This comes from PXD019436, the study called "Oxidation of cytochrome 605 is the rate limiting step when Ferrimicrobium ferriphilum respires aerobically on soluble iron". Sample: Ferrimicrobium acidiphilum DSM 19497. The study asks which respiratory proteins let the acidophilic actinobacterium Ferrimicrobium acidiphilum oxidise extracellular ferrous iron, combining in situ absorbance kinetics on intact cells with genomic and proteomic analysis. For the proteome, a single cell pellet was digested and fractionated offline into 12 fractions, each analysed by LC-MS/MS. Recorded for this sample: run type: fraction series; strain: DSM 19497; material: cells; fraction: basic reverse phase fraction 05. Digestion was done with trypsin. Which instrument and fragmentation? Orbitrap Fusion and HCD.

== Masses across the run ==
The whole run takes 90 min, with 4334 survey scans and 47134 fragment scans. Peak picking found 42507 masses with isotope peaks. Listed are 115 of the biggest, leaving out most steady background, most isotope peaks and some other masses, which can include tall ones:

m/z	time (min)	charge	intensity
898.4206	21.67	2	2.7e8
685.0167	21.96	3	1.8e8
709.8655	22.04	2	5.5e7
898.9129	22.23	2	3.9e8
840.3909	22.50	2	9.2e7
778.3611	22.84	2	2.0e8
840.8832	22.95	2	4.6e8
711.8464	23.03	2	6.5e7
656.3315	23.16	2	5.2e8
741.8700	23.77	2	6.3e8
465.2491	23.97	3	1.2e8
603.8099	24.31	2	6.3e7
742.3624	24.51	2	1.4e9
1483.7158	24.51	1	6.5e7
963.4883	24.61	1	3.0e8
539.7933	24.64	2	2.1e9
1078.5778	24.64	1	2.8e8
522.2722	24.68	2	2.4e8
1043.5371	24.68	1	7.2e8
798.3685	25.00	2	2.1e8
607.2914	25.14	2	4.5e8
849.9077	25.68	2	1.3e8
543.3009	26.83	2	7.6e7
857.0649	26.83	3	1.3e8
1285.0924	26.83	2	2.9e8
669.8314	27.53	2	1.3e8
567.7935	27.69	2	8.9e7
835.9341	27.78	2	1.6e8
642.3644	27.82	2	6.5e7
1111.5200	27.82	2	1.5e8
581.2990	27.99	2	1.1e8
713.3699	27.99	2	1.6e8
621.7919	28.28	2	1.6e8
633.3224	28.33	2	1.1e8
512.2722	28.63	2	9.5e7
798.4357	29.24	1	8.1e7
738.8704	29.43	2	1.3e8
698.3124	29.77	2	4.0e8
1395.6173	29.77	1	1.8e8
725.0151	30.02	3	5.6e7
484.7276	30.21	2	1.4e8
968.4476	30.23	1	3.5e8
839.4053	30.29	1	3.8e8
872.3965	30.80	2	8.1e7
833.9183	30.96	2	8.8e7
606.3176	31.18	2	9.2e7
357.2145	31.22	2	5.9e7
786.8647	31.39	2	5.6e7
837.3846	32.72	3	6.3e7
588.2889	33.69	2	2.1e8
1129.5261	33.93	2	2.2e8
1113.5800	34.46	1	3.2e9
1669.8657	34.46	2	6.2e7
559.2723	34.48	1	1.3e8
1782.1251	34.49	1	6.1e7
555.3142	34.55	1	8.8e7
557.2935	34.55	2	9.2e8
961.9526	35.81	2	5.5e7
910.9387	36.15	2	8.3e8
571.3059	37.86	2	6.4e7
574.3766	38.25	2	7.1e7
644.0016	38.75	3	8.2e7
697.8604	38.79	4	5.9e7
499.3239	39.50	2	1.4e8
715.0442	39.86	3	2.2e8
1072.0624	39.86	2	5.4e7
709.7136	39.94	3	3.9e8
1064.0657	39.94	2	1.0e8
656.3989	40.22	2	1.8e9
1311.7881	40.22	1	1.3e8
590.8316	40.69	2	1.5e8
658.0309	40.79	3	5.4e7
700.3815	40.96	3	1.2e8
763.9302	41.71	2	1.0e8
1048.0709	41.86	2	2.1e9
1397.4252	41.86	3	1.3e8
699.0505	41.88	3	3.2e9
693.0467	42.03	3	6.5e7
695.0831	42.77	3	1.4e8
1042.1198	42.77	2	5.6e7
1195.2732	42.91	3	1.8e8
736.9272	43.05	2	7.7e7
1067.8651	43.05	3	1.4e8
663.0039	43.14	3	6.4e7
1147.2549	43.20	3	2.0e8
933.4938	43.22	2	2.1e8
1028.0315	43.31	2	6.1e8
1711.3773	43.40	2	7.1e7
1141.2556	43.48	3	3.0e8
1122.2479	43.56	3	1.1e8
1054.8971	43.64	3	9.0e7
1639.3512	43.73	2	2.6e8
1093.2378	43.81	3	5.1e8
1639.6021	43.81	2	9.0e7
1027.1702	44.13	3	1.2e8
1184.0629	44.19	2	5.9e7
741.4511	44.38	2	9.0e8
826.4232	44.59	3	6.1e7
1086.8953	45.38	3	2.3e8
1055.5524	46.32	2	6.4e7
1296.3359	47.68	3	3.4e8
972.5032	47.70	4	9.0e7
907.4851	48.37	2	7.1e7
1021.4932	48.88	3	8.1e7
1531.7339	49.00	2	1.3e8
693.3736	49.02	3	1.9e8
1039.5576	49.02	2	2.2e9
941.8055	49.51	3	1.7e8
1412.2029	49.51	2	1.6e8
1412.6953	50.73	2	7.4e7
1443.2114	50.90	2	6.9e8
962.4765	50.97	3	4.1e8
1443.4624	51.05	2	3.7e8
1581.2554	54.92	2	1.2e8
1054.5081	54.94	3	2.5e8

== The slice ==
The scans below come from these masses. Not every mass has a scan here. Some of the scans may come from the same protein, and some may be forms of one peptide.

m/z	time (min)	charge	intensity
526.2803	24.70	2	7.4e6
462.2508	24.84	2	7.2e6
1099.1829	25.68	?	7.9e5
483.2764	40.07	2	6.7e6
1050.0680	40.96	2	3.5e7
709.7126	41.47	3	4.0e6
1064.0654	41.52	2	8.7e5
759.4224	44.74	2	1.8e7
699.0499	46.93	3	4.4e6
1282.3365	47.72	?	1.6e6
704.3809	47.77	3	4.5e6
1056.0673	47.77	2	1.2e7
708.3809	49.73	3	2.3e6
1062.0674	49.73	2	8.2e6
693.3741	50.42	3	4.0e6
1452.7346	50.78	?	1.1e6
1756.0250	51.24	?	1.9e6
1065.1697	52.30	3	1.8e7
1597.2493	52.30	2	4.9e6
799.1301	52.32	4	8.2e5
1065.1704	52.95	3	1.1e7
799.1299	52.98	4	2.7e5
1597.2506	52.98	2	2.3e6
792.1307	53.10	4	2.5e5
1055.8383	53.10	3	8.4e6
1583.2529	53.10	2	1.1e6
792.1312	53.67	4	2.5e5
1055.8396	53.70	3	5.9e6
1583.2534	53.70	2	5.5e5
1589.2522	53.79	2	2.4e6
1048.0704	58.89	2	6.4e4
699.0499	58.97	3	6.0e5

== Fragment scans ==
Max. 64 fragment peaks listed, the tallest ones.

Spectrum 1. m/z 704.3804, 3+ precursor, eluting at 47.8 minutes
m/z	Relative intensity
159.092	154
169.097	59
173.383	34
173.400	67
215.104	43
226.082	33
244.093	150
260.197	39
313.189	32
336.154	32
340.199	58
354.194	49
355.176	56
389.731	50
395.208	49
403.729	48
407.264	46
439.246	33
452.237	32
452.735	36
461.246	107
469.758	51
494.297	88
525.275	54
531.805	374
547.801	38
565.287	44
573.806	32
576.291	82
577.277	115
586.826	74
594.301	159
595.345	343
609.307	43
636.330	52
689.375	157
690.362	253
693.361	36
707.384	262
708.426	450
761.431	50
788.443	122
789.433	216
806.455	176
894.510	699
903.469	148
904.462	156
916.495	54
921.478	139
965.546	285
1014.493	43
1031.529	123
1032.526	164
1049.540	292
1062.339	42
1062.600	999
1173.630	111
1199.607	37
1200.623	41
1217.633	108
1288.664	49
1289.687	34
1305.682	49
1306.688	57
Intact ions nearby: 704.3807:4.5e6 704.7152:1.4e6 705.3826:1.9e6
ID: QALQH[Oxidation]LVDQPAWITSFLK
Match probability: 0.70
Peak labels: 159.092: immonium W, 169.097: int(PA), 215.104: int(VD), 244.093: int(DQ), 260.197: y(2), 313.189: b(3), 336.154: int(TSF), 354.194: b(6)^2+, 355.176: int(PAW), 403.729: b(7)^2+, 407.264: y(3), 439.246: y(7)-17^2+, 452.237: b(8)-18^2+, 452.735: b(8)-17^2+, 461.246: b(8)^2+, 494.297: y(4), 525.275: b(9)^2+, 531.805: y(9)^2+, 565.287: b(10)-17^2+, 573.806: b(10)^2+, 576.291: b(5)-18, 577.277: b(5)-17, 586.826: y(10)-18^2+, 594.301: b(5), 595.345: y(5), 689.375: b(6)-18, 690.362: b(6)-17, 693.361: b(12)-18^2+, 707.384: b(6), 708.426: y(6), 788.443: b(7)-18, 789.433: b(7)-17, 806.455: b(7), 894.510: y(7), 903.469: b(8)-18, 904.462: b(8)-17, 921.478: b(8), 965.546: y(8), 1031.529: b(9)-18, 1032.526: b(9)-17, 1049.540: b(9), 1062.600: y(9), 1173.630: y(10)-17, 1199.607: b(11)-18, 1217.633: b(11), 1288.664: y(11)-17, 1305.682: y(11), 1306.688: y(11) isotope

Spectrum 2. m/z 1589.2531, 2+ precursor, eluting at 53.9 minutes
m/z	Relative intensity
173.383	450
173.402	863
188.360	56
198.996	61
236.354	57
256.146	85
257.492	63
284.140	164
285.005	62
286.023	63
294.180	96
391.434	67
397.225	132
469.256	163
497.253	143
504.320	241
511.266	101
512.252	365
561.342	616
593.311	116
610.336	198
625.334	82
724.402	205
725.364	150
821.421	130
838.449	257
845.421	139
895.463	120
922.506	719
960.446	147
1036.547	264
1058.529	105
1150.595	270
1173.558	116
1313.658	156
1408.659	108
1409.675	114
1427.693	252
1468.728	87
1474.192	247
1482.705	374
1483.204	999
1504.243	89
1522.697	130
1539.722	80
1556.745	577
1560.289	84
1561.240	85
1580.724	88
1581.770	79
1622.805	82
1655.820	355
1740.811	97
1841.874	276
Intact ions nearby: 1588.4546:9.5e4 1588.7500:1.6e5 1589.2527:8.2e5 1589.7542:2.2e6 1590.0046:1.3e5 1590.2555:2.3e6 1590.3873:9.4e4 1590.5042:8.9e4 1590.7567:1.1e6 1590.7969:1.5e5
ID: not identified

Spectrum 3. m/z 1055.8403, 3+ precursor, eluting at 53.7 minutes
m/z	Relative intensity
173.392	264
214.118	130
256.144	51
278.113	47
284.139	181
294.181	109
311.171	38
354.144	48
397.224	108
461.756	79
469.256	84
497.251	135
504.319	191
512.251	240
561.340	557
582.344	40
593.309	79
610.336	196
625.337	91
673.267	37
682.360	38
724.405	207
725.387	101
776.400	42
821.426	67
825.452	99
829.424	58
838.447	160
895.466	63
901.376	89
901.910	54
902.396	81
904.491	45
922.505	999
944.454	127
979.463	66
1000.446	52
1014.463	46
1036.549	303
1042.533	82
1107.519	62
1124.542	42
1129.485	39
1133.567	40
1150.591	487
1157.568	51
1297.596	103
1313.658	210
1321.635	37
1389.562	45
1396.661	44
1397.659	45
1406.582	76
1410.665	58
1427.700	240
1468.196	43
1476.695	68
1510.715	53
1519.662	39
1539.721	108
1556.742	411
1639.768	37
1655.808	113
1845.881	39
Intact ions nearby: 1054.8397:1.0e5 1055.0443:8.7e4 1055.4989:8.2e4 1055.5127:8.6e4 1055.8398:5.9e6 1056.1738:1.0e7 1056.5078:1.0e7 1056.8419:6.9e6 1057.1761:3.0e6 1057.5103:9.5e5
ID: VNPWIDLGFDYW[Trp->Kynurenin]VENYNNPTYGPLFK
Match probability: 0.90
Peak labels: 214.118: b(2), 256.144: int(PW-28), 278.113: int(NY), 284.139: int(PW), 294.181: y(2), 311.171: b(3), 354.144: int(YW[Trp->Kynurenin]), 397.224: int(PWI), 461.756: y(8)^2+, 469.256: a(4), 497.251: b(4), 504.319: y(4), 512.251: int(PWID), 561.340: y(5), 582.344: a(5), 593.309: b(5)-17, 610.336: b(5), 625.337: int(PWIDL), 682.360: int(PWIDLG), 724.405: y(6), 821.426: b(7)-17, 825.452: y(7), 838.447: b(7), 895.466: b(8), 904.491: y(8)-18, 922.505: y(8), 1036.549: y(9), 1042.533: b(9), 1133.567: y(10)-17, 1150.591: y(10), 1157.568: b(10), 1313.658: y(11), 1410.665: y(12)-17, 1427.700: y(12), 1468.196: y(24)-17^2+, 1476.695: y(24)^2+, 1510.715: b(12), 1539.721: y(13)-17, 1556.742: y(13), 1655.808: y(14), 1845.881: y(15)

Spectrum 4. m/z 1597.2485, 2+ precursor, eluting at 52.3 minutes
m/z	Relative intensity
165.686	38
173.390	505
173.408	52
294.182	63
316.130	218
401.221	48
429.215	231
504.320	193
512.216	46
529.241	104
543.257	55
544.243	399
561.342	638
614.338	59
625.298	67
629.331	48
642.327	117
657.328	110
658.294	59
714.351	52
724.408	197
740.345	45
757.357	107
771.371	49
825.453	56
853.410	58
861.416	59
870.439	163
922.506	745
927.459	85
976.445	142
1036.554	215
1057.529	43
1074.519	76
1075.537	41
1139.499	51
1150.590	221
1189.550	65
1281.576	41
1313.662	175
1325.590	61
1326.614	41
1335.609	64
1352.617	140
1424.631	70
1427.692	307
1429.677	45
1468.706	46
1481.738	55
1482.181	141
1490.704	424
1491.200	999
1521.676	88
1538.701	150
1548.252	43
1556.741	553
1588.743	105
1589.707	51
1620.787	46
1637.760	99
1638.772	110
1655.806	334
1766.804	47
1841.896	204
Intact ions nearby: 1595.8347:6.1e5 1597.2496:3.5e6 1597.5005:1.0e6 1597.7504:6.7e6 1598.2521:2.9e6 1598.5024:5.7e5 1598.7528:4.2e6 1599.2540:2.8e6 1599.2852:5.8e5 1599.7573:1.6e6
Relative to scan 3, this peptide measures about 27.98 Da heavier. The peaks in common include that scan's y(7), y(8), y(9), y(10), y(11), y(12), y(13) and y(14). Shifted by that mass, divided by the ion's charge: that scan's b(12) to 1538.701, y(24)^2+ to 1490.704.
ID: VNPW[Dioxidation]IDLGFDYWVENYNNPTYGPLFK
Match probability: 0.85
Peak labels: 294.182: y(2), 316.130: int(PW[Dioxidation]), 429.215: int(PW[Dioxidation]I), 504.320: y(4), 512.216: b(4)-17, 529.241: b(4), 543.257: int(NPW[Dioxidation]I), 544.243: int(PW[Dioxidation]ID), 561.342: y(5), 625.298: b(5)-17, 629.331: int(PTYGPL), 642.327: b(5), 657.328: int(PW[Dioxidation]IDL), 714.351: int(PW[Dioxidation]IDLG), 724.408: y(6), 757.357: b(6), 825.453: y(7), 853.410: b(7)-17, 870.439: b(7), 922.506: y(8), 927.459: b(8), 1036.554: y(9), 1074.519: b(9), 1150.590: y(10), 1189.550: b(10), 1313.662: y(11), 1335.609: b(11)-17, 1352.617: b(11), 1427.692: y(12), 1482.181: y(24)-17^2+, 1490.704: y(24)^2+, 1491.200: y(24)^2+ isotope, 1521.676: b(12)-17, 1538.701: b(12), 1556.741: y(13), 1588.743: parent-17^2+, 1637.760: b(13), 1638.772: y(14)-17, 1655.806: y(14), 1766.804: b(14), 1841.896: y(15)

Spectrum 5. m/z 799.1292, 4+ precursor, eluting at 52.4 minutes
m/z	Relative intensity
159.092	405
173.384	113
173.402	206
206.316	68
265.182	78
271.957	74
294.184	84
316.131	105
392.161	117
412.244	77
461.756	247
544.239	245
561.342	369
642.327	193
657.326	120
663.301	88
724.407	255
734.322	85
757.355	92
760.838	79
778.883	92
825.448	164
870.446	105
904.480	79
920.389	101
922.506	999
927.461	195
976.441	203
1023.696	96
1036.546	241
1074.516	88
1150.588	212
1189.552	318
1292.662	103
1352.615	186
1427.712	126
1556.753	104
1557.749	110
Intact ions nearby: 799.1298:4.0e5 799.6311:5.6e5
The same neutral mass as scan 4, at another charge and at about the same time. Shared peaks include that scan's y(5), y(6), y(7), y(8), y(9), y(10), y(12) and y(13).
ID: VNPW[Dioxidation]IDLGFDYWVENYNNPTYGPLFK
Match probability: 0.80
Peak labels: 159.092: immonium W, 294.184: y(2), 316.131: int(PW[Dioxidation]), 461.756: y(8)^2+, 544.239: int(PW[Dioxidation]ID), 561.342: y(5), 642.327: b(5), 657.326: y(11)^2+, 724.407: y(6), 757.355: b(6), 778.883: y(13)^2+, 825.448: y(7), 870.446: b(7), 904.480: y(8)-18, 922.506: y(8), 927.461: b(8), 1036.546: y(9), 1074.516: b(9), 1150.588: y(10), 1189.552: b(10), 1352.615: b(11), 1427.712: y(12), 1556.753: y(13), 1557.749: y(13) isotope

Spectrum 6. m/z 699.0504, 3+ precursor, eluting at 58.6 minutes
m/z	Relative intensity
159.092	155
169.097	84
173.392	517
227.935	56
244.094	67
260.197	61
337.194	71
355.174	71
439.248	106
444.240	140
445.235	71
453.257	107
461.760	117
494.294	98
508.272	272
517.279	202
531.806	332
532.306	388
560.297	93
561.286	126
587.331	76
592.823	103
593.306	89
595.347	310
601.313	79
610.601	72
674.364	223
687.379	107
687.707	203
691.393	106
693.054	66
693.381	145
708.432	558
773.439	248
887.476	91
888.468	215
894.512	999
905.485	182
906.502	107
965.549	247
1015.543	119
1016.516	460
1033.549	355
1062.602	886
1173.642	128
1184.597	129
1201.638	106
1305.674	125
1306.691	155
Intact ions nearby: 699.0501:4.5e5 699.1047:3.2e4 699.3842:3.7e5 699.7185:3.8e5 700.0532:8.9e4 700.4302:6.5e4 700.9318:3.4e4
ID: QALQHLVDQPAWITSFLK
Match probability: 0.99
Peak labels: 159.092: immonium W, 169.097: int(PA), 244.094: int(DQ), 260.197: y(2), 337.194: b(6)-18^2+, 439.248: y(7)-17^2+, 444.240: b(8)-18^2+, 494.294: y(4), 508.272: b(9)-18^2+, 517.279: b(9)^2+, 531.806: y(9)^2+, 532.306: y(9)^2+ isotope, 560.297: b(5)-18, 561.286: b(5)-17, 595.347: y(5), 601.313: b(11)^2+, 674.364: b(6)-17, 691.393: b(6), 693.054: parent-18^3+, 693.381: parent-17^3+, 708.432: y(6), 773.439: b(7)-17, 887.476: b(8)-18, 888.468: b(8)-17, 894.512: y(7), 905.485: b(8), 965.549: y(8), 1015.543: b(9)-18, 1016.516: b(9)-17, 1033.549: b(9), 1062.602: y(9), 1173.642: y(10)-17, 1184.597: b(11)-17, 1201.638: b(11), 1305.674: y(11)

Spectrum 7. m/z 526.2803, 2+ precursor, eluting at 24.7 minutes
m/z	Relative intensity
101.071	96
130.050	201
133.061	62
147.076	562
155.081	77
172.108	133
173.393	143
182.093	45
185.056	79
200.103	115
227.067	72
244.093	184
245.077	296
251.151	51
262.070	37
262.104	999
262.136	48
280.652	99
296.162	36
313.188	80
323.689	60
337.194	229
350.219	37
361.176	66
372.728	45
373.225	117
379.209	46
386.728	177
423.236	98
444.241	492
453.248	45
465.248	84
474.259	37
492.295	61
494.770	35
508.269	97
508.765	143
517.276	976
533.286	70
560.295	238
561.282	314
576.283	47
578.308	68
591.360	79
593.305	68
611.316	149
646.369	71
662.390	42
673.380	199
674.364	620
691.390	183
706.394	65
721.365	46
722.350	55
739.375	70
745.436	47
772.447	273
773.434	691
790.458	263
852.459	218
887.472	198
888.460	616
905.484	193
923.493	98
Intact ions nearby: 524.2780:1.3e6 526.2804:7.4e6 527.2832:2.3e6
ID: QALQHLVDQ
Match probability: 0.99
Peak labels: 101.071: a(1), 130.050: y(1)-17, 147.076: y(1), 172.108: a(2), 182.093: b(2)-18, 200.103: b(2), 244.093: y(2)-18, 245.077: y(2)-17, 251.151: int(HL), 262.104: y(2), 280.652: b(5)-18^2+, 296.162: b(3)-17, 313.188: b(3), 337.194: b(6)-18^2+, 350.219: int(HLV), 361.176: y(3), 379.209: int(LQH), 386.728: b(7)-18^2+, 423.236: b(4)-18, 444.241: b(8)-18^2+, 453.248: b(8)^2+, 465.248: int(HLVD), 474.259: y(4), 492.295: int(LQHL), 517.276: parent-18^2+, 560.295: b(5)-18, 561.282: b(5)-17, 578.308: b(5), 593.305: y(5)-18, 611.316: y(5), 673.380: b(6)-18, 674.364: b(6)-17, 691.390: b(6), 721.365: y(6)-18, 722.350: y(6)-17, 739.375: y(6), 772.447: b(7)-18, 773.434: b(7)-17, 790.458: b(7), 852.459: y(7), 887.472: b(8)-18, 888.460: b(8)-17, 905.484: b(8), 923.493: y(8)

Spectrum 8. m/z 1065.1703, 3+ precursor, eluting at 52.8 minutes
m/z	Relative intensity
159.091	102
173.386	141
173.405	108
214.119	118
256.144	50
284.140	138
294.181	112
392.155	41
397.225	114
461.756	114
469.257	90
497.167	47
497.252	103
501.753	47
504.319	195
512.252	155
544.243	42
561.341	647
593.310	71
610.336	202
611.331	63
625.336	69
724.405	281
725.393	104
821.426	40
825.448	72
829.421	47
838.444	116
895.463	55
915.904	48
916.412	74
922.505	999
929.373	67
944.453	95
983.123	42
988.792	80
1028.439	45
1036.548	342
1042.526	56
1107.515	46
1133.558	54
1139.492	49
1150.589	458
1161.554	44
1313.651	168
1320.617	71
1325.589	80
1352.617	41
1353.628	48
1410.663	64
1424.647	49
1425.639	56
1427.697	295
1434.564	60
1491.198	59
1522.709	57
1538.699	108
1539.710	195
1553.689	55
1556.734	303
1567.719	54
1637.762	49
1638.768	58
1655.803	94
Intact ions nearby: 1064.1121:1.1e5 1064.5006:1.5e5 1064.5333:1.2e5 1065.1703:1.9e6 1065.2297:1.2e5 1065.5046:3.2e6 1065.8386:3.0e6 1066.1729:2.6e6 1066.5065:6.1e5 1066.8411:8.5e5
Same neutral mass as scan 4, in a different charge state. A modification may sit on another residue here, which would move the fragments between the two sites. The peaks in common include that scan's y(7), y(8), y(9), y(10), y(11), y(12), y(13) and y(14).
ID: VNPWIDLGFDYW[Dioxidation]VENYNNPTYGPLFK
Match probability: 0.80
Peak labels: 159.091: immonium W, 214.119: b(2), 256.144: int(PW-28), 284.140: int(PW), 294.181: y(2), 392.155: int(NYN), 397.225: int(PWI), 461.756: y(8)^2+, 469.257: a(4), 497.167: int(DYW[Dioxidation]), 497.252: b(4), 504.319: y(4), 512.252: int(PWID), 561.341: y(5), 593.310: b(5)-17, 610.336: b(5), 625.336: int(PWIDL), 724.405: y(6), 821.426: b(7)-17, 825.448: y(7), 838.444: b(7), 895.463: b(8), 922.505: y(8), 1036.548: y(9), 1042.526: b(9), 1133.558: y(10)-17, 1150.589: y(10), 1313.651: y(11), 1320.617: b(11), 1410.663: y(12)-17, 1427.697: y(12), 1538.699: b(12), 1539.710: y(13)-17, 1556.734: y(13), 1637.762: b(13), 1638.768: y(14)-17, 1655.803: y(14)

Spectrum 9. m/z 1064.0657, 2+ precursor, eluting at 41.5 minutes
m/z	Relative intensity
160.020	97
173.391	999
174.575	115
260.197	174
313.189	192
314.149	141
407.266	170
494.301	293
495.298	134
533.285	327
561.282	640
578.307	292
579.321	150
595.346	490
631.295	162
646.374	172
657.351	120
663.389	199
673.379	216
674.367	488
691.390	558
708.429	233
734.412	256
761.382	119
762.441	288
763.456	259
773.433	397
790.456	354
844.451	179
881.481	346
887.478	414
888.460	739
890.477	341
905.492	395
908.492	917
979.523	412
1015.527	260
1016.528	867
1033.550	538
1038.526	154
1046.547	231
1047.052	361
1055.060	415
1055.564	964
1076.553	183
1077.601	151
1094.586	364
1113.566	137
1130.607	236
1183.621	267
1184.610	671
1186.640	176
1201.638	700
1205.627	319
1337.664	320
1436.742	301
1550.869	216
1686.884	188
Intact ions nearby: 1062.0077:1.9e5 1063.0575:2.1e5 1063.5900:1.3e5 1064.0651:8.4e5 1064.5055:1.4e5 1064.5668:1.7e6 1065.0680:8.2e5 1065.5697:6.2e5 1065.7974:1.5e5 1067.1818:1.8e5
Compared with scan 6, the neutral mass is about 31.99 Da heavier. Shared peaks include that scan's b(6), b(8), b(9), b(11), y(2), y(4), y(5) and y(6). Moved by the same mass: scan 6's y(9) to 1094.586, y(11) to 1337.664.
ID: QALQHLVDQPAW[Dioxidation]ITSFLK
Match probability: 0.90
Peak labels: 260.197: y(2), 313.189: b(3), 407.266: y(3), 494.301: y(4), 561.282: b(5)-17, 578.307: b(5), 595.346: y(5), 673.379: b(6)-18, 674.367: b(6)-17, 691.390: b(6), 708.429: y(6), 773.433: b(7)-17, 790.456: b(7), 887.478: b(8)-18, 888.460: b(8)-17, 905.492: b(8), 908.492: y(7)-18, 979.523: y(8)-18, 1015.527: b(9)-18, 1016.528: b(9)-17, 1033.550: b(9), 1055.060: parent-18^2+, 1055.564: parent-17^2+, 1094.586: y(9), 1113.566: b(10)-17, 1130.607: b(10), 1183.621: b(11)-18, 1184.610: b(11)-17, 1201.638: b(11), 1205.627: y(10)-17, 1337.664: y(11), 1436.742: y(12), 1686.884: y(14)

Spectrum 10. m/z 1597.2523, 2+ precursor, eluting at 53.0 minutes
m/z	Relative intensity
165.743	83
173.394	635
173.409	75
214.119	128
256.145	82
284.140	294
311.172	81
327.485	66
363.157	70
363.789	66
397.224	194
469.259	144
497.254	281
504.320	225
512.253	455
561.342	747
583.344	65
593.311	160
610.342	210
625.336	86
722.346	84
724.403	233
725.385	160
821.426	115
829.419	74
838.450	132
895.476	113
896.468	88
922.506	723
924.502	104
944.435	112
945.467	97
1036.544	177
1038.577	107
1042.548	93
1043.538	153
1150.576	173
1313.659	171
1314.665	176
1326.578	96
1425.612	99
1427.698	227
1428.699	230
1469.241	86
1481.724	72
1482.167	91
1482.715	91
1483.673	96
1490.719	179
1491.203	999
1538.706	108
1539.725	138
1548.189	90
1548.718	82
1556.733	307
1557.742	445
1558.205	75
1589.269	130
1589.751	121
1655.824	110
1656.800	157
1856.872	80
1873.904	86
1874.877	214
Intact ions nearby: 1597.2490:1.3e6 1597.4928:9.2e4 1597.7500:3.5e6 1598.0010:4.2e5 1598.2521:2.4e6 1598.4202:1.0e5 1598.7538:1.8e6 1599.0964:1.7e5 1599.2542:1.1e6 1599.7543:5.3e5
The same precursor as scan 4. A modification may sit on another residue here, which would move the fragments between the two sites. The peaks in common include that scan's y(8), y(9), y(10), y(11), y(12), y(13), y(14) and y(24)^2+.
ID: VNPWIDLGFDYW[Dioxidation]VENYNNPTYGPLFK
Match probability: 0.90
Peak labels: 214.119: b(2), 256.145: int(PW-28), 284.140: int(PW), 311.172: b(3), 397.224: int(PWI), 469.259: a(4), 497.254: b(4), 504.320: y(4), 512.253: int(PWID), 561.342: y(5), 593.311: b(5)-17, 610.342: b(5), 625.336: int(PWIDL), 724.403: y(6), 821.426: b(7)-17, 838.450: b(7), 895.476: b(8), 922.506: y(8), 1036.544: y(9), 1042.548: b(9), 1150.576: y(10), 1313.659: y(11), 1314.665: y(11) isotope, 1427.698: y(12), 1428.699: y(12) isotope, 1482.167: y(24)-17^2+, 1490.719: y(24)^2+, 1538.706: b(12), 1539.725: y(13)-17, 1556.733: y(13), 1557.742: y(13) isotope, 1655.824: y(14), 1856.872: y(15)-17, 1873.904: y(15)

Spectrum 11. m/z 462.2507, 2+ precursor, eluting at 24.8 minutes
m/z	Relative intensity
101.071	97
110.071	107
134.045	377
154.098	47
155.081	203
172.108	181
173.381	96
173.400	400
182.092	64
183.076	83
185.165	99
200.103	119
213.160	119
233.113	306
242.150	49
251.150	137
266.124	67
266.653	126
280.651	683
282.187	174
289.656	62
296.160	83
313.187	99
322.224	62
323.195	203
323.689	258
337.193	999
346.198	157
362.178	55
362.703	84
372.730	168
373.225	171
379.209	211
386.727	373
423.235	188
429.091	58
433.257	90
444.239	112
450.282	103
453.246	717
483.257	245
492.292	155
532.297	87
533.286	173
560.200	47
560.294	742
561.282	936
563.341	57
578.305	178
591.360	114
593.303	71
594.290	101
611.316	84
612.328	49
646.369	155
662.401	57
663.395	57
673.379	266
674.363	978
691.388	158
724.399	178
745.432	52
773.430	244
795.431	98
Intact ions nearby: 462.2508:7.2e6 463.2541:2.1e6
Against scan 7, this peptide measures about 128.06 Da lighter. Shared peaks include that scan's b(2), b(3), b(5) and b(6). Moved by the same mass: that scan's y(2) to 134.045 (y(1) here), y(3) to 233.113 (y(2) here), y(4) to 346.198 (y(3) here), y(5) to 483.257 (y(4) here), y(6) to 611.316 (y(5) here).
ID: QALQHLVD
Match probability: 0.99
Peak labels: 101.071: a(1), 110.071: immonium H, 134.045: y(1), 172.108: a(2), 182.092: b(2)-18, 183.076: b(2)-17, 185.165: int(LV-28), 200.103: b(2), 213.160: int(LV), 233.113: y(2), 242.150: int(LQ), 251.150: int(HL), 266.124: int(QH), 280.651: b(5)-18^2+, 289.656: b(5)^2+, 296.160: b(3)-17, 313.187: b(3), 337.193: b(6)-18^2+, 346.198: y(3), 362.703: y(6)^2+, 379.209: int(LQH), 386.727: b(7)-18^2+, 423.235: b(4)-18, 453.246: parent-18^2+, 483.257: y(4), 492.292: int(LQHL), 560.294: b(5)-18, 561.282: b(5)-17, 578.305: b(5), 593.303: y(5)-18, 594.290: y(5)-17, 611.316: y(5), 663.395: a(6), 673.379: b(6)-18, 674.363: b(6)-17, 691.388: b(6), 724.399: y(6), 773.430: b(7)-17, 795.431: y(7)

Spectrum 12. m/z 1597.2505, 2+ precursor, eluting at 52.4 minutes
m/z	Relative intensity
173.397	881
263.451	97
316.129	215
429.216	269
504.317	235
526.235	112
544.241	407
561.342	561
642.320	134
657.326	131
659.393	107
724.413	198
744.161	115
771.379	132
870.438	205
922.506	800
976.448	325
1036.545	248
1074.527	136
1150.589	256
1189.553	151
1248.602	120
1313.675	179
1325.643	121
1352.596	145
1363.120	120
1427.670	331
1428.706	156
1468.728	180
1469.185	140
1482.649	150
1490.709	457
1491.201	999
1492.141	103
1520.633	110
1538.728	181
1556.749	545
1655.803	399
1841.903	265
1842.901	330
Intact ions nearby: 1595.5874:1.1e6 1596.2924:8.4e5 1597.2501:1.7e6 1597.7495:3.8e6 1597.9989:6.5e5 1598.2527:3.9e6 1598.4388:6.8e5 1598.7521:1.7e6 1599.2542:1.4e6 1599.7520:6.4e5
The same precursor as scan 10. A modification may sit on another residue here, which would move the fragments between the two sites. The peaks in common include scan 10's y(8), y(9), y(10), y(11), y(12), y(13), y(14) and y(24)^2+.
ID: VNPW[Dioxidation]IDLGFDYWVENYNNPTYGPLFK
Match probability: 0.85
Peak labels: 316.129: int(PW[Dioxidation]), 429.216: int(PW[Dioxidation]I), 504.317: y(4), 544.241: int(PW[Dioxidation]ID), 561.342: y(5), 642.320: b(5), 657.326: int(PW[Dioxidation]IDL), 724.413: y(6), 870.438: b(7), 922.506: y(8), 1036.545: y(9), 1074.527: b(9), 1150.589: y(10), 1189.553: b(10), 1313.675: y(11), 1352.596: b(11), 1427.670: y(12), 1490.709: y(24)^2+, 1491.201: y(24)^2+ isotope, 1538.728: y(13)-18, 1556.749: y(13), 1655.803: y(14), 1841.903: y(15), 1842.901: y(15) isotope

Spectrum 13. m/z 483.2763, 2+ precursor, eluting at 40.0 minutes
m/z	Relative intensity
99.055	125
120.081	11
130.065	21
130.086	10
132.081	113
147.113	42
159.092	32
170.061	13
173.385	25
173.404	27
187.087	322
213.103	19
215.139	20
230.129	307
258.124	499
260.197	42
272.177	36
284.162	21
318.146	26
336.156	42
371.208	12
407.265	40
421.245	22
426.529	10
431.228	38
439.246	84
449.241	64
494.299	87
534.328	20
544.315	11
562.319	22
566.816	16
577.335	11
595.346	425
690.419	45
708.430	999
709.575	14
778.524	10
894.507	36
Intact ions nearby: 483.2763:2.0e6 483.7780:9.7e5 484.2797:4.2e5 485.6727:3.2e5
Against scan 6, this peptide measures about 1129.59 Da lighter. Recurring here: that scan's y(2), y(4), y(5), y(6) and y(7).
ID: AWITSFLK
Match probability: 0.99
Peak labels: 120.081: immonium F, 130.086: y(1)-17, 147.113: y(1), 159.092: immonium W, 215.139: int(IT), 230.129: a(2), 258.124: b(2), 260.197: y(2), 318.146: int(TSF-18), 336.156: int(TSF), 371.208: b(3), 407.265: y(3), 439.246: y(7)-17^2+, 449.241: int(ITSF), 494.299: y(4), 577.335: y(5)-18, 595.346: y(5), 690.419: y(6)-18, 708.430: y(6), 894.507: y(7)

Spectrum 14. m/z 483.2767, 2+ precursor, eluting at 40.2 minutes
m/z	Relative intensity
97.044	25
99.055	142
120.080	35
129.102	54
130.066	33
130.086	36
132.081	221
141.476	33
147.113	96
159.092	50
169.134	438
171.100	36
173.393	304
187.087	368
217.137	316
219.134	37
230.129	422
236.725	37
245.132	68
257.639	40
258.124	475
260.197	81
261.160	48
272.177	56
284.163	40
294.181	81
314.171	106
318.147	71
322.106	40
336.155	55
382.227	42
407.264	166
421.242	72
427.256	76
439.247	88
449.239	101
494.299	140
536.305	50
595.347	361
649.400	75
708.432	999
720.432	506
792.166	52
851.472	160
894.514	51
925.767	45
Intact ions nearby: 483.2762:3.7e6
The same precursor as scan 13 and at about the same time. The peaks in common include scan 13's b(2), y(1), y(2), y(3), y(4), y(5), y(6) and y(7).
ID: AWITSFLK
Match probability: 0.99
Peak labels: 120.080: immonium F, 129.102: y(1)-18, 130.086: y(1)-17, 147.113: y(1), 159.092: immonium W, 230.129: a(2), 258.124: b(2), 260.197: y(2), 261.160: int(FL), 318.147: int(TSF-18), 336.155: int(TSF), 407.264: y(3), 439.247: y(7)-17^2+, 449.239: int(ITSF), 494.299: y(4), 595.347: y(5), 708.432: y(6), 894.514: y(7)

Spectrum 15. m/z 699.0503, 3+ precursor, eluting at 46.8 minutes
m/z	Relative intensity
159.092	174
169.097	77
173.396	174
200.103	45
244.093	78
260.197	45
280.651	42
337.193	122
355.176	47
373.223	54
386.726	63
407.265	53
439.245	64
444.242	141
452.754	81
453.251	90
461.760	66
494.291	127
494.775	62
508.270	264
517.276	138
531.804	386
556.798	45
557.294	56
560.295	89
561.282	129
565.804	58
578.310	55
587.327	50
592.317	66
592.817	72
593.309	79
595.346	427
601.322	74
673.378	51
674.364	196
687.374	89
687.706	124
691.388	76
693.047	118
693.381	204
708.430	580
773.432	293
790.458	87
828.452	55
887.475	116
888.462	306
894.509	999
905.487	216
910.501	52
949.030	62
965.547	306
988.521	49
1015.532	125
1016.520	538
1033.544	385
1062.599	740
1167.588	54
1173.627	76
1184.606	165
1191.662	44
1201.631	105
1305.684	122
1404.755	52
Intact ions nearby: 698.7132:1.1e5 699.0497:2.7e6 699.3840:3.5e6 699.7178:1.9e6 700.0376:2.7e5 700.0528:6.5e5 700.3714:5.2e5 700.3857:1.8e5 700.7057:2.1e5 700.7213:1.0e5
Same precursor as scan 6, but 12 min earlier. The peaks in common include scan 6's y(2), y(5), y(6), y(7), y(8), y(9), y(9)^2+ and y(11).
ID: QALQHLVDQPAWITSFLK
Match probability: 0.99
Peak labels: 159.092: immonium W, 169.097: int(PA), 200.103: b(2), 244.093: int(DQ), 260.197: y(2), 280.651: b(5)-18^2+, 337.193: b(6)-18^2+, 355.176: int(PAW), 386.726: b(7)-18^2+, 407.265: y(3), 439.245: y(7)-17^2+, 444.242: b(8)-18^2+, 453.251: b(8)^2+, 508.270: b(9)-18^2+, 517.276: b(9)^2+, 531.804: y(9)^2+, 556.798: b(10)-18^2+, 557.294: b(10)-17^2+, 560.295: b(5)-18, 561.282: b(5)-17, 565.804: b(10)^2+, 578.310: b(5), 592.317: b(11)-18^2+, 592.817: b(11)-18^2+ isotope, 595.346: y(5), 601.322: b(11)^2+, 673.378: b(6)-18, 674.364: b(6)-17, 691.388: b(6), 693.047: parent-18^3+, 693.381: parent-17^3+, 708.430: y(6), 773.432: b(7)-17, 790.458: b(7), 887.475: b(8)-18, 888.462: b(8)-17, 894.509: y(7), 905.487: b(8), 965.547: y(8), 1015.532: b(9)-18, 1016.520: b(9)-17, 1033.544: b(9), 1062.599: y(9), 1173.627: y(10)-17, 1184.606: b(11)-17, 1201.631: b(11), 1305.684: y(11), 1404.755: y(12)

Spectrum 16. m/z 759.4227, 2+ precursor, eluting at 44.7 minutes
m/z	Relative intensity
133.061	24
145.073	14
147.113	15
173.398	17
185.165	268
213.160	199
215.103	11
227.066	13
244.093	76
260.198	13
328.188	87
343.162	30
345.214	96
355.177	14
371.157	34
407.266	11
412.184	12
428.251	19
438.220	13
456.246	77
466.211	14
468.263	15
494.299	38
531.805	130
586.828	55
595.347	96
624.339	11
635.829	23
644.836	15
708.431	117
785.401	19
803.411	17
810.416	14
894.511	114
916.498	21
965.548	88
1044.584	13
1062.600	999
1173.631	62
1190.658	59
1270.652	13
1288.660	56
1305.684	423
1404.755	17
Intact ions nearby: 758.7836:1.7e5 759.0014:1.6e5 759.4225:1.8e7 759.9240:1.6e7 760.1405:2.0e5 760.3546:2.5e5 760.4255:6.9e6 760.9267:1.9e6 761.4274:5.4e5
Against scan 14, this peptide measures about 552.29 Da heavier. The peaks in common include scan 14's y(1), y(2), y(3), y(4), y(5), y(6) and y(7). Moved by the same mass: scan 14's b(2) to 810.416 (b(7) here).
ID: LVDQPAWITSFLK
Match probability: 0.99
Peak labels: 147.113: y(1), 185.165: a(2), 213.160: b(2), 215.103: int(VD), 244.093: int(DQ), 260.198: y(2), 328.188: b(3), 343.162: int(VDQ), 355.177: int(PAW), 407.266: y(3), 412.184: int(DQPA), 428.251: a(4), 456.246: b(4), 468.263: int(PAWI), 494.299: y(4), 531.805: y(9)^2+, 586.828: y(10)-18^2+, 595.347: y(5), 624.339: b(6), 644.836: y(11)-17^2+, 708.431: y(6), 810.416: b(7), 894.511: y(7), 965.548: y(8), 1044.584: y(9)-18, 1062.600: y(9), 1173.631: y(10)-17, 1190.658: y(10), 1288.660: y(11)-17, 1305.684: y(11), 1404.755: y(12)

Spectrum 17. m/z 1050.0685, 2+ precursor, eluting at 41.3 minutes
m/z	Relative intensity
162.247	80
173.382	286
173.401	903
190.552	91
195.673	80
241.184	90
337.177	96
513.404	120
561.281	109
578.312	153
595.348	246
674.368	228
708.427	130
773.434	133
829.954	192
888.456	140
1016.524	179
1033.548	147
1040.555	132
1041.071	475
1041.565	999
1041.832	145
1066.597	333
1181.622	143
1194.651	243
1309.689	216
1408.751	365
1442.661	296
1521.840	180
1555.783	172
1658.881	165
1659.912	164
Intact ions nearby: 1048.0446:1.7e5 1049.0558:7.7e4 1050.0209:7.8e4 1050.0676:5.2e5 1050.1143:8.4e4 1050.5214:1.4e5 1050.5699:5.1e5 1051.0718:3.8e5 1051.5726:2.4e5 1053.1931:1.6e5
ID: QALQHLVDQPAW[Trp->Kynurenin]ITSFLK
Match probability: 0.40
Peak labels: 561.281: b(5)-17, 578.312: b(5), 595.348: y(5), 674.368: b(6)-17, 708.427: y(6), 773.434: b(7)-17, 829.954: y(14)^2+, 888.456: b(8)-17, 1016.524: b(9)-17, 1033.548: b(9), 1041.071: parent-18^2+, 1041.565: parent-17^2+, 1066.597: y(9), 1194.651: y(10), 1309.689: y(11), 1408.751: y(12), 1521.840: y(13), 1658.881: y(14)

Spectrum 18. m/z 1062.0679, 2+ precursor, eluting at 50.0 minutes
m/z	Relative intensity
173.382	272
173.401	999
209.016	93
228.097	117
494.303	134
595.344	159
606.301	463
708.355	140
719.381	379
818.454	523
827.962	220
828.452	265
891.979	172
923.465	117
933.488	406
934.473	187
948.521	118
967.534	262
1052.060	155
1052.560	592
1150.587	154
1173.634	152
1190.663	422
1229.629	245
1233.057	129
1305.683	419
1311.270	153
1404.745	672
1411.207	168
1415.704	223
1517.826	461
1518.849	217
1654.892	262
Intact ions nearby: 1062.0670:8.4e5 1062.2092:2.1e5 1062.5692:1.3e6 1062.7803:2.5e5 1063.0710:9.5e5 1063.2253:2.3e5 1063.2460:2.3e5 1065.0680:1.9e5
Compared with scan 6, this peptide measures about 27.99 Da heavier. Recurring here: that scan's y(4), y(5) and y(11). Shifted by that mass: scan 6's b(6) to 719.381, b(8) to 933.488, b(11) to 1229.629.
ID: [Formyl]-QALQHLVDQPAWITSFLK
Match probability: 0.80
Peak labels: 228.097: b(2), 494.303: y(4), 595.344: y(5), 606.301: b(5), 708.355: b(12)^2+, 719.381: b(6), 818.454: b(7), 827.962: y(14)^2+, 891.979: y(15)^2+, 923.465: b(16)-18^2+, 933.488: b(8), 948.521: y(16)^2+, 1173.634: y(10)-17, 1190.663: y(10), 1229.629: b(11), 1305.683: y(11), 1404.745: y(12), 1415.704: b(12), 1517.826: y(13), 1654.892: y(14)

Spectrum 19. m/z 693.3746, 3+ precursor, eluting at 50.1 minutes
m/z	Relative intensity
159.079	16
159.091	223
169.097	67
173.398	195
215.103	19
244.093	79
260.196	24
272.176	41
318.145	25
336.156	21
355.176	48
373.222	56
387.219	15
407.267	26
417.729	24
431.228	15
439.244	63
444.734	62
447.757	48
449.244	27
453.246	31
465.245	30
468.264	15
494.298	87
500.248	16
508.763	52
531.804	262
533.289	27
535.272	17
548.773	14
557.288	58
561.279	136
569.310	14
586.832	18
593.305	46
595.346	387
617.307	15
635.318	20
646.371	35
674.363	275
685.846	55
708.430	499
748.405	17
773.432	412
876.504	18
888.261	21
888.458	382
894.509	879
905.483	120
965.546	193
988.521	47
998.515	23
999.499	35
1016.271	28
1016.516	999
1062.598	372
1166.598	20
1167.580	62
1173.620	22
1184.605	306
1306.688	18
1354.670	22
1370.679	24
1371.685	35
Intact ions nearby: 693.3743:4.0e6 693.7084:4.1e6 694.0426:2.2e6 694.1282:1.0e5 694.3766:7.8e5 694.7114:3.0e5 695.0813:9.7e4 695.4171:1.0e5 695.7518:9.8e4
Compared with scan 15, this peptide measures about 17.03 Da lighter. Shared peaks include scan 15's y(2), y(3), y(5), y(6), y(7), y(8), y(9) and y(9)^2+. Shifted by that mass, divided by the ion's charge: scan 15's b(5) to 561.279, b(6) to 674.363, b(7) to 773.432, b(8) to 888.458, b(8)^2+ to 444.734.
ID: [Gln->pyro-Glu]-QALQHLVDQPAWITSFLK
Match probability: 0.99
Peak labels: 159.091: immonium W, 169.097: int(PA), 215.103: int(VD), 244.093: int(DQ), 260.196: y(2), 318.145: int(TSF-18), 336.156: int(TSF), 355.176: int(PAW), 387.219: b(7)^2+, 407.267: y(3), 439.244: y(7)-17^2+, 444.734: b(8)^2+, 447.757: y(7)^2+, 465.245: int(HLVD), 468.264: int(PAWI), 494.298: y(4), 500.248: b(9)-17^2+, 508.763: b(9)^2+, 531.804: y(9)^2+, 548.773: b(10)-17^2+, 557.288: b(10)^2+, 561.279: b(5), 569.310: int(PAWIT), 586.832: y(10)-18^2+, 595.346: y(5), 646.371: a(6), 674.363: b(6), 685.846: b(12)^2+, 708.430: y(6), 773.432: b(7), 876.504: y(7)-18, 888.458: b(8), 894.509: y(7), 965.546: y(8), 988.521: a(9), 998.515: b(9)-18, 999.499: b(9)-17, 1016.516: b(9), 1062.598: y(9), 1166.598: b(11)-18, 1167.580: b(11)-17, 1184.605: b(11), 1370.679: b(12), 1371.685: b(12) isotope

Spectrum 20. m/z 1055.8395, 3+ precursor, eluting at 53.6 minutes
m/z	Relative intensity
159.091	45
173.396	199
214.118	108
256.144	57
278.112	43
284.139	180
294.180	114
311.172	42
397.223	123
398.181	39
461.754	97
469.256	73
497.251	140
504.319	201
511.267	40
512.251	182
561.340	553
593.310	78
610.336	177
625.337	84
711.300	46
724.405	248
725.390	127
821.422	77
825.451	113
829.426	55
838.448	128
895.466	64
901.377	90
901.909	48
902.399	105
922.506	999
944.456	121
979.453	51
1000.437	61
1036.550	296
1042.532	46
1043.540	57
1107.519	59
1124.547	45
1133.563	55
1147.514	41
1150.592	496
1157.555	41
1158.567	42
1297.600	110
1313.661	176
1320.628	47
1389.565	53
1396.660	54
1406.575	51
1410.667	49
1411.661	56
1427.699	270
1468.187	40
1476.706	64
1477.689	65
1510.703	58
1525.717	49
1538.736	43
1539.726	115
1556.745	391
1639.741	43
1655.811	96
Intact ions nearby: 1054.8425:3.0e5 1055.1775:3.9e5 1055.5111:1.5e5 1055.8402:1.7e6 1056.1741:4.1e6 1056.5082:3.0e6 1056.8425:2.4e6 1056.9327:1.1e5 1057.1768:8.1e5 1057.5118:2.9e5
Same precursor as scan 3 and at about the same time. Recurring here: that scan's y(8)^2+, y(9), y(10), y(11), y(12), y(13), y(14) and y(24)^2+.
ID: VNPWIDLGFDYW[Trp->Kynurenin]VENYNNPTYGPLFK
Match probability: 0.90
Peak labels: 159.091: immonium W, 214.118: b(2), 256.144: int(PW-28), 278.112: int(NY), 284.139: int(PW), 294.180: y(2), 311.172: b(3), 397.223: int(PWI), 398.181: int(NPW), 461.754: y(8)^2+, 469.256: a(4), 497.251: b(4), 504.319: y(4), 511.267: int(NPWI), 512.251: int(PWID), 561.340: y(5), 593.310: b(5)-17, 610.336: b(5), 625.337: int(PWIDL), 724.405: y(6), 821.422: b(7)-17, 825.451: y(7), 838.448: b(7), 895.466: b(8), 922.506: y(8), 1036.550: y(9), 1042.532: b(9), 1043.540: b(9) isotope, 1133.563: y(10)-17, 1150.592: y(10), 1157.555: b(10), 1158.567: b(10) isotope, 1313.661: y(11), 1320.628: b(11), 1410.667: y(12)-17, 1411.661: y(12)-17 isotope, 1427.699: y(12), 1468.187: y(24)-17^2+, 1476.706: y(24)^2+, 1510.703: b(12), 1538.736: y(13)-18, 1539.726: y(13)-17, 1556.745: y(13), 1655.811: y(14)

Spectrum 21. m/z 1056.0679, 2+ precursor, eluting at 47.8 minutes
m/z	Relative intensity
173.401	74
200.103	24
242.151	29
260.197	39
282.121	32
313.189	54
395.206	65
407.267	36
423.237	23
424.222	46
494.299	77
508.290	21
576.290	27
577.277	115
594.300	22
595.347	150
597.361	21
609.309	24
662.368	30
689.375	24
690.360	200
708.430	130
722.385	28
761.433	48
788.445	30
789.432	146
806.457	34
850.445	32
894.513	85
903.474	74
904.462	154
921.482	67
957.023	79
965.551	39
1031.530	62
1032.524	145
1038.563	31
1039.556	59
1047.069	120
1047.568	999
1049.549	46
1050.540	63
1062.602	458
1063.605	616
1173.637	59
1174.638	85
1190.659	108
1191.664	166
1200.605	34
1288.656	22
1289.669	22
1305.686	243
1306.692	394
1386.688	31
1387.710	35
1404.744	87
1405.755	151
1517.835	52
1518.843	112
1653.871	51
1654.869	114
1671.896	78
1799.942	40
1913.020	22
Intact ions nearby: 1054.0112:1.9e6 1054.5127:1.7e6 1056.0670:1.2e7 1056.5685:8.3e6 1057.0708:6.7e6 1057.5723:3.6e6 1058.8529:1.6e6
Compared with scan 6, this peptide measures about 15.99 Da heavier. Shared peaks include that scan's y(2), y(4), y(5), y(6), y(7), y(8), y(9) and y(11). Shifted by that mass: scan 6's b(8) to 921.482, b(9) to 1049.549.
ID: QALQH[Oxidation]LVDQPAWITSFLK
Match probability: 0.75
Peak labels: 200.103: b(2), 242.151: int(LQ), 260.197: y(2), 282.121: int(QH[Oxidation]), 313.189: b(3), 395.206: int(LQH[Oxidation]), 407.267: y(3), 423.237: b(4)-18, 424.222: b(4)-17, 494.299: y(4), 508.290: int(LQH[Oxidation]L), 576.290: b(5)-18, 577.277: b(5)-17, 594.300: b(5), 595.347: y(5), 689.375: b(6)-18, 690.360: b(6)-17, 708.430: y(6), 788.445: b(7)-18, 789.432: b(7)-17, 806.457: b(7), 894.513: y(7), 903.474: b(8)-18, 904.462: b(8)-17, 921.482: b(8), 965.551: y(8), 1031.530: b(9)-18, 1032.524: b(9)-17, 1047.069: parent-18^2+, 1047.568: parent-17^2+, 1049.549: b(9), 1062.602: y(9), 1173.637: y(10)-17, 1174.638: y(10)-17 isotope, 1190.659: y(10), 1200.605: b(11)-17, 1288.656: y(11)-17, 1289.669: y(11)-17 isotope, 1305.686: y(11), 1386.688: b(12)-17, 1404.744: y(12), 1517.835: y(13), 1653.871: y(14)-17

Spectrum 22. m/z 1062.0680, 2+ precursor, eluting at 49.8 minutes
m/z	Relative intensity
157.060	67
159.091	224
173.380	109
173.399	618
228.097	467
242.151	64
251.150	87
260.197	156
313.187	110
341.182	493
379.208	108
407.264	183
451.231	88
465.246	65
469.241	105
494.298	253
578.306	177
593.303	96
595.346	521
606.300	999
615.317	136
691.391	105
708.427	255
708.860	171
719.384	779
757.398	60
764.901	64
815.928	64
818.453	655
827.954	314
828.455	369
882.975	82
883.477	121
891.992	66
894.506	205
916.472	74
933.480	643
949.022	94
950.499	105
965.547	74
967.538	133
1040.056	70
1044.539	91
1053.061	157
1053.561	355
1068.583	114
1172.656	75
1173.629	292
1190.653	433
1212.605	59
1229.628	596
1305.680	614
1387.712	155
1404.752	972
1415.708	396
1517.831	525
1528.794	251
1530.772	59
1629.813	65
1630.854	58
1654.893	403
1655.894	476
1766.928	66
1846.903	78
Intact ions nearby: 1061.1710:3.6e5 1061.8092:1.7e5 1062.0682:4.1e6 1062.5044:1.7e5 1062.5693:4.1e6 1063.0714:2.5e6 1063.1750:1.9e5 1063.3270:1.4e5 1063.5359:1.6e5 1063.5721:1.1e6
Relative to scan 6, this peptide measures about 27.99 Da heavier. Recurring here: that scan's y(2), y(4), y(5), y(6), y(7), y(8) and y(11). Moved by the same mass, divided by the ion's charge: that scan's b(6) to 719.384, b(8) to 933.480, b(11) to 1229.628, b(11)^2+ to 615.317.
ID: [Formyl]-QALQHLVDQPAWITSFLK
Match probability: 0.85
Peak labels: 157.060: b(1), 159.091: immonium W, 228.097: b(2), 242.151: int(LQ), 251.150: int(HL), 260.197: y(2), 313.187: a(3), 341.182: b(3), 379.208: int(LQH), 407.264: y(3), 451.231: b(4)-18, 465.246: int(HLVD), 469.241: b(4), 494.298: y(4), 578.306: a(5), 595.346: y(5), 606.300: b(5), 615.317: b(11)^2+, 691.391: a(6), 708.427: y(6), 719.384: b(6), 764.901: b(13)^2+, 818.453: b(7), 827.954: y(14)^2+, 828.455: y(14)^2+ isotope, 882.975: y(15)-18^2+, 883.477: y(15)-18^2+ isotope, 894.506: y(7), 933.480: b(8), 965.547: y(8), 1053.061: parent-18^2+, 1053.561: parent-17^2+, 1172.656: y(10)-18, 1173.629: y(10)-17, 1190.653: y(10), 1212.605: b(11)-17, 1229.628: b(11), 1305.680: y(11), 1387.712: a(12), 1404.752: y(12), 1415.708: b(12), 1517.831: y(13), 1528.794: b(13), 1654.893: y(14), 1655.894: y(14) isotope, 1846.903: b(16)-17

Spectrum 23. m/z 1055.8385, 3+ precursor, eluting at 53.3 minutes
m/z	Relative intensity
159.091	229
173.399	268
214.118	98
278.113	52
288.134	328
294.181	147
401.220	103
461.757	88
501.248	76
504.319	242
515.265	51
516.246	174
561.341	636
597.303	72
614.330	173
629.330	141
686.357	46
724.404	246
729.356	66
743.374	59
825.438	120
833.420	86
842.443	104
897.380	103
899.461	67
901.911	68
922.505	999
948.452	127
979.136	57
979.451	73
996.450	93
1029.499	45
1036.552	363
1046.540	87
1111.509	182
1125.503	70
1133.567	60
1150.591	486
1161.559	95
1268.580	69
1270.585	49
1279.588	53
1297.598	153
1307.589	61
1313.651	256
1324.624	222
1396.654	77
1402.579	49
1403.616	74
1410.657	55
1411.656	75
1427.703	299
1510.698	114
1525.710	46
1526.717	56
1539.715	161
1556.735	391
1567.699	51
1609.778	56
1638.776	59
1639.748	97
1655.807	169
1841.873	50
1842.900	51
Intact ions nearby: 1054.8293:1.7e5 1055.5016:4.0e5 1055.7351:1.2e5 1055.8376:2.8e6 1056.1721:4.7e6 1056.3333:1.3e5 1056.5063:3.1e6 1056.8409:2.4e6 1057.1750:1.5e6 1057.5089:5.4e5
Same precursor as scan 20 and at about the same time. A modification may sit on another residue here, which would move the fragments between the two sites. Shared peaks include that scan's y(8), y(8)^2+, y(9), y(10), y(11), y(12), y(13) and y(14).
ID: VNPW[Trp->Kynurenin]IDLGFDYWVENYNNPTYGPLFK
Match probability: 0.85
Peak labels: 159.091: immonium W, 214.118: b(2), 278.113: int(NY), 288.134: int(PW[Trp->Kynurenin]), 294.181: y(2), 401.220: int(PW[Trp->Kynurenin]I), 461.757: y(8)^2+, 501.248: b(4), 504.319: y(4), 515.265: int(NPW[Trp->Kynurenin]I), 516.246: int(PW[Trp->Kynurenin]ID), 561.341: y(5), 597.303: b(5)-17, 614.330: b(5), 629.330: int(PW[Trp->Kynurenin]IDL), 724.404: y(6), 729.356: b(6), 842.443: b(7), 899.461: b(8), 922.505: y(8), 1029.499: b(9)-17, 1036.552: y(9), 1046.540: b(9), 1125.503: y(18)-17^2+, 1133.567: y(10)-17, 1150.591: y(10), 1161.559: b(10), 1307.589: b(11)-17, 1313.651: y(11), 1324.624: b(11), 1410.657: y(12)-17, 1411.656: y(12)-17 isotope, 1427.703: y(12), 1510.698: b(12), 1539.715: y(13)-17, 1556.735: y(13), 1609.778: b(13), 1638.776: y(14)-17, 1655.807: y(14), 1841.873: y(15)

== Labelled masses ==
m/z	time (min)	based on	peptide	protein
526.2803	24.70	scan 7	QALQHLVDQ	oppA
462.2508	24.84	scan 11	QALQHLVD	oppA
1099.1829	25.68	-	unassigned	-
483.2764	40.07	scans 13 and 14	AWITSFLK	oppA
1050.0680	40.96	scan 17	QALQHLVDQPAW[Trp->Kynurenin]ITSFLK (only a guess)	oppA, if the peptide is right
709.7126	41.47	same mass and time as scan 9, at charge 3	QALQHLVDQPAW[Dioxidation]ITSFLK	oppA
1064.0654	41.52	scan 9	QALQHLVDQPAW[Dioxidation]ITSFLK	oppA
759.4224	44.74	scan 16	LVDQPAWITSFLK	oppA
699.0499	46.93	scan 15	QALQHLVDQPAWITSFLK	oppA
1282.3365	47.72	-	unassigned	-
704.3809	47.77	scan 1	QALQH[Oxidation]LVDQPAWITSFLK (uncertain)	oppA, if the peptide is right
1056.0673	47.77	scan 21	QALQH[Oxidation]LVDQPAWITSFLK (uncertain)	oppA, if the peptide is right
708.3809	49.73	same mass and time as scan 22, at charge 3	[Formyl]-QALQHLVDQPAWITSFLK	oppA
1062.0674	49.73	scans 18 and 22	[Formyl]-QALQHLVDQPAWITSFLK	oppA
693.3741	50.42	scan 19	[Gln->pyro-Glu]-QALQHLVDQPAWITSFLK	oppA
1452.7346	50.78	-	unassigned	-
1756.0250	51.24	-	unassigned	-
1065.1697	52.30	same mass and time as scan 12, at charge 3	VNPW[Dioxidation]IDLGFDYWVENYNNPTYGPLFK	oppA
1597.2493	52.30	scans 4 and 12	VNPW[Dioxidation]IDLGFDYWVENYNNPTYGPLFK	oppA
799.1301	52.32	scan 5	VNPW[Dioxidation]IDLGFDYWVENYNNPTYGPLFK (uncertain)	oppA, if the peptide is right
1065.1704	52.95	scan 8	VNPWIDLGFDYW[Dioxidation]VENYNNPTYGPLFK (uncertain)	oppA, if the peptide is right
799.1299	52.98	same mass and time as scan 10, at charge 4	VNPWIDLGFDYW[Dioxidation]VENYNNPTYGPLFK	oppA
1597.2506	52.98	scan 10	VNPWIDLGFDYW[Dioxidation]VENYNNPTYGPLFK	oppA
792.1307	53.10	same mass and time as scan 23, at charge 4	VNPW[Trp->Kynurenin]IDLGFDYWVENYNNPTYGPLFK	oppA
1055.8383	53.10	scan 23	VNPW[Trp->Kynurenin]IDLGFDYWVENYNNPTYGPLFK	oppA
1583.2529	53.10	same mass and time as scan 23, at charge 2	VNPW[Trp->Kynurenin]IDLGFDYWVENYNNPTYGPLFK	oppA
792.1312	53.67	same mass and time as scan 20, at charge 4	VNPWIDLGFDYW[Trp->Kynurenin]VENYNNPTYGPLFK	oppA
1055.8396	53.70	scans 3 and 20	VNPWIDLGFDYW[Trp->Kynurenin]VENYNNPTYGPLFK	oppA
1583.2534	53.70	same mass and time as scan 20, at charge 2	VNPWIDLGFDYW[Trp->Kynurenin]VENYNNPTYGPLFK	oppA
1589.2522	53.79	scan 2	unassigned	-
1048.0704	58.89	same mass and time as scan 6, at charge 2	QALQHLVDQPAWITSFLK	oppA
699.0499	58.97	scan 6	QALQHLVDQPAWITSFLK	oppA

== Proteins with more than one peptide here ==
- Scans 3, 4, 6, 7, 9, 10, 11, 12, 13, 14, 15, 16, 19, 20, 22 and 23: 6 peptides of Periplasmic oligopeptide-binding protein (oppA, A0A0D8FXN5). These scans cover residues 342-367 and 373-390 of its 626 residues. Scans 1, 5, 8, 17, 18 and 21 may belong here too.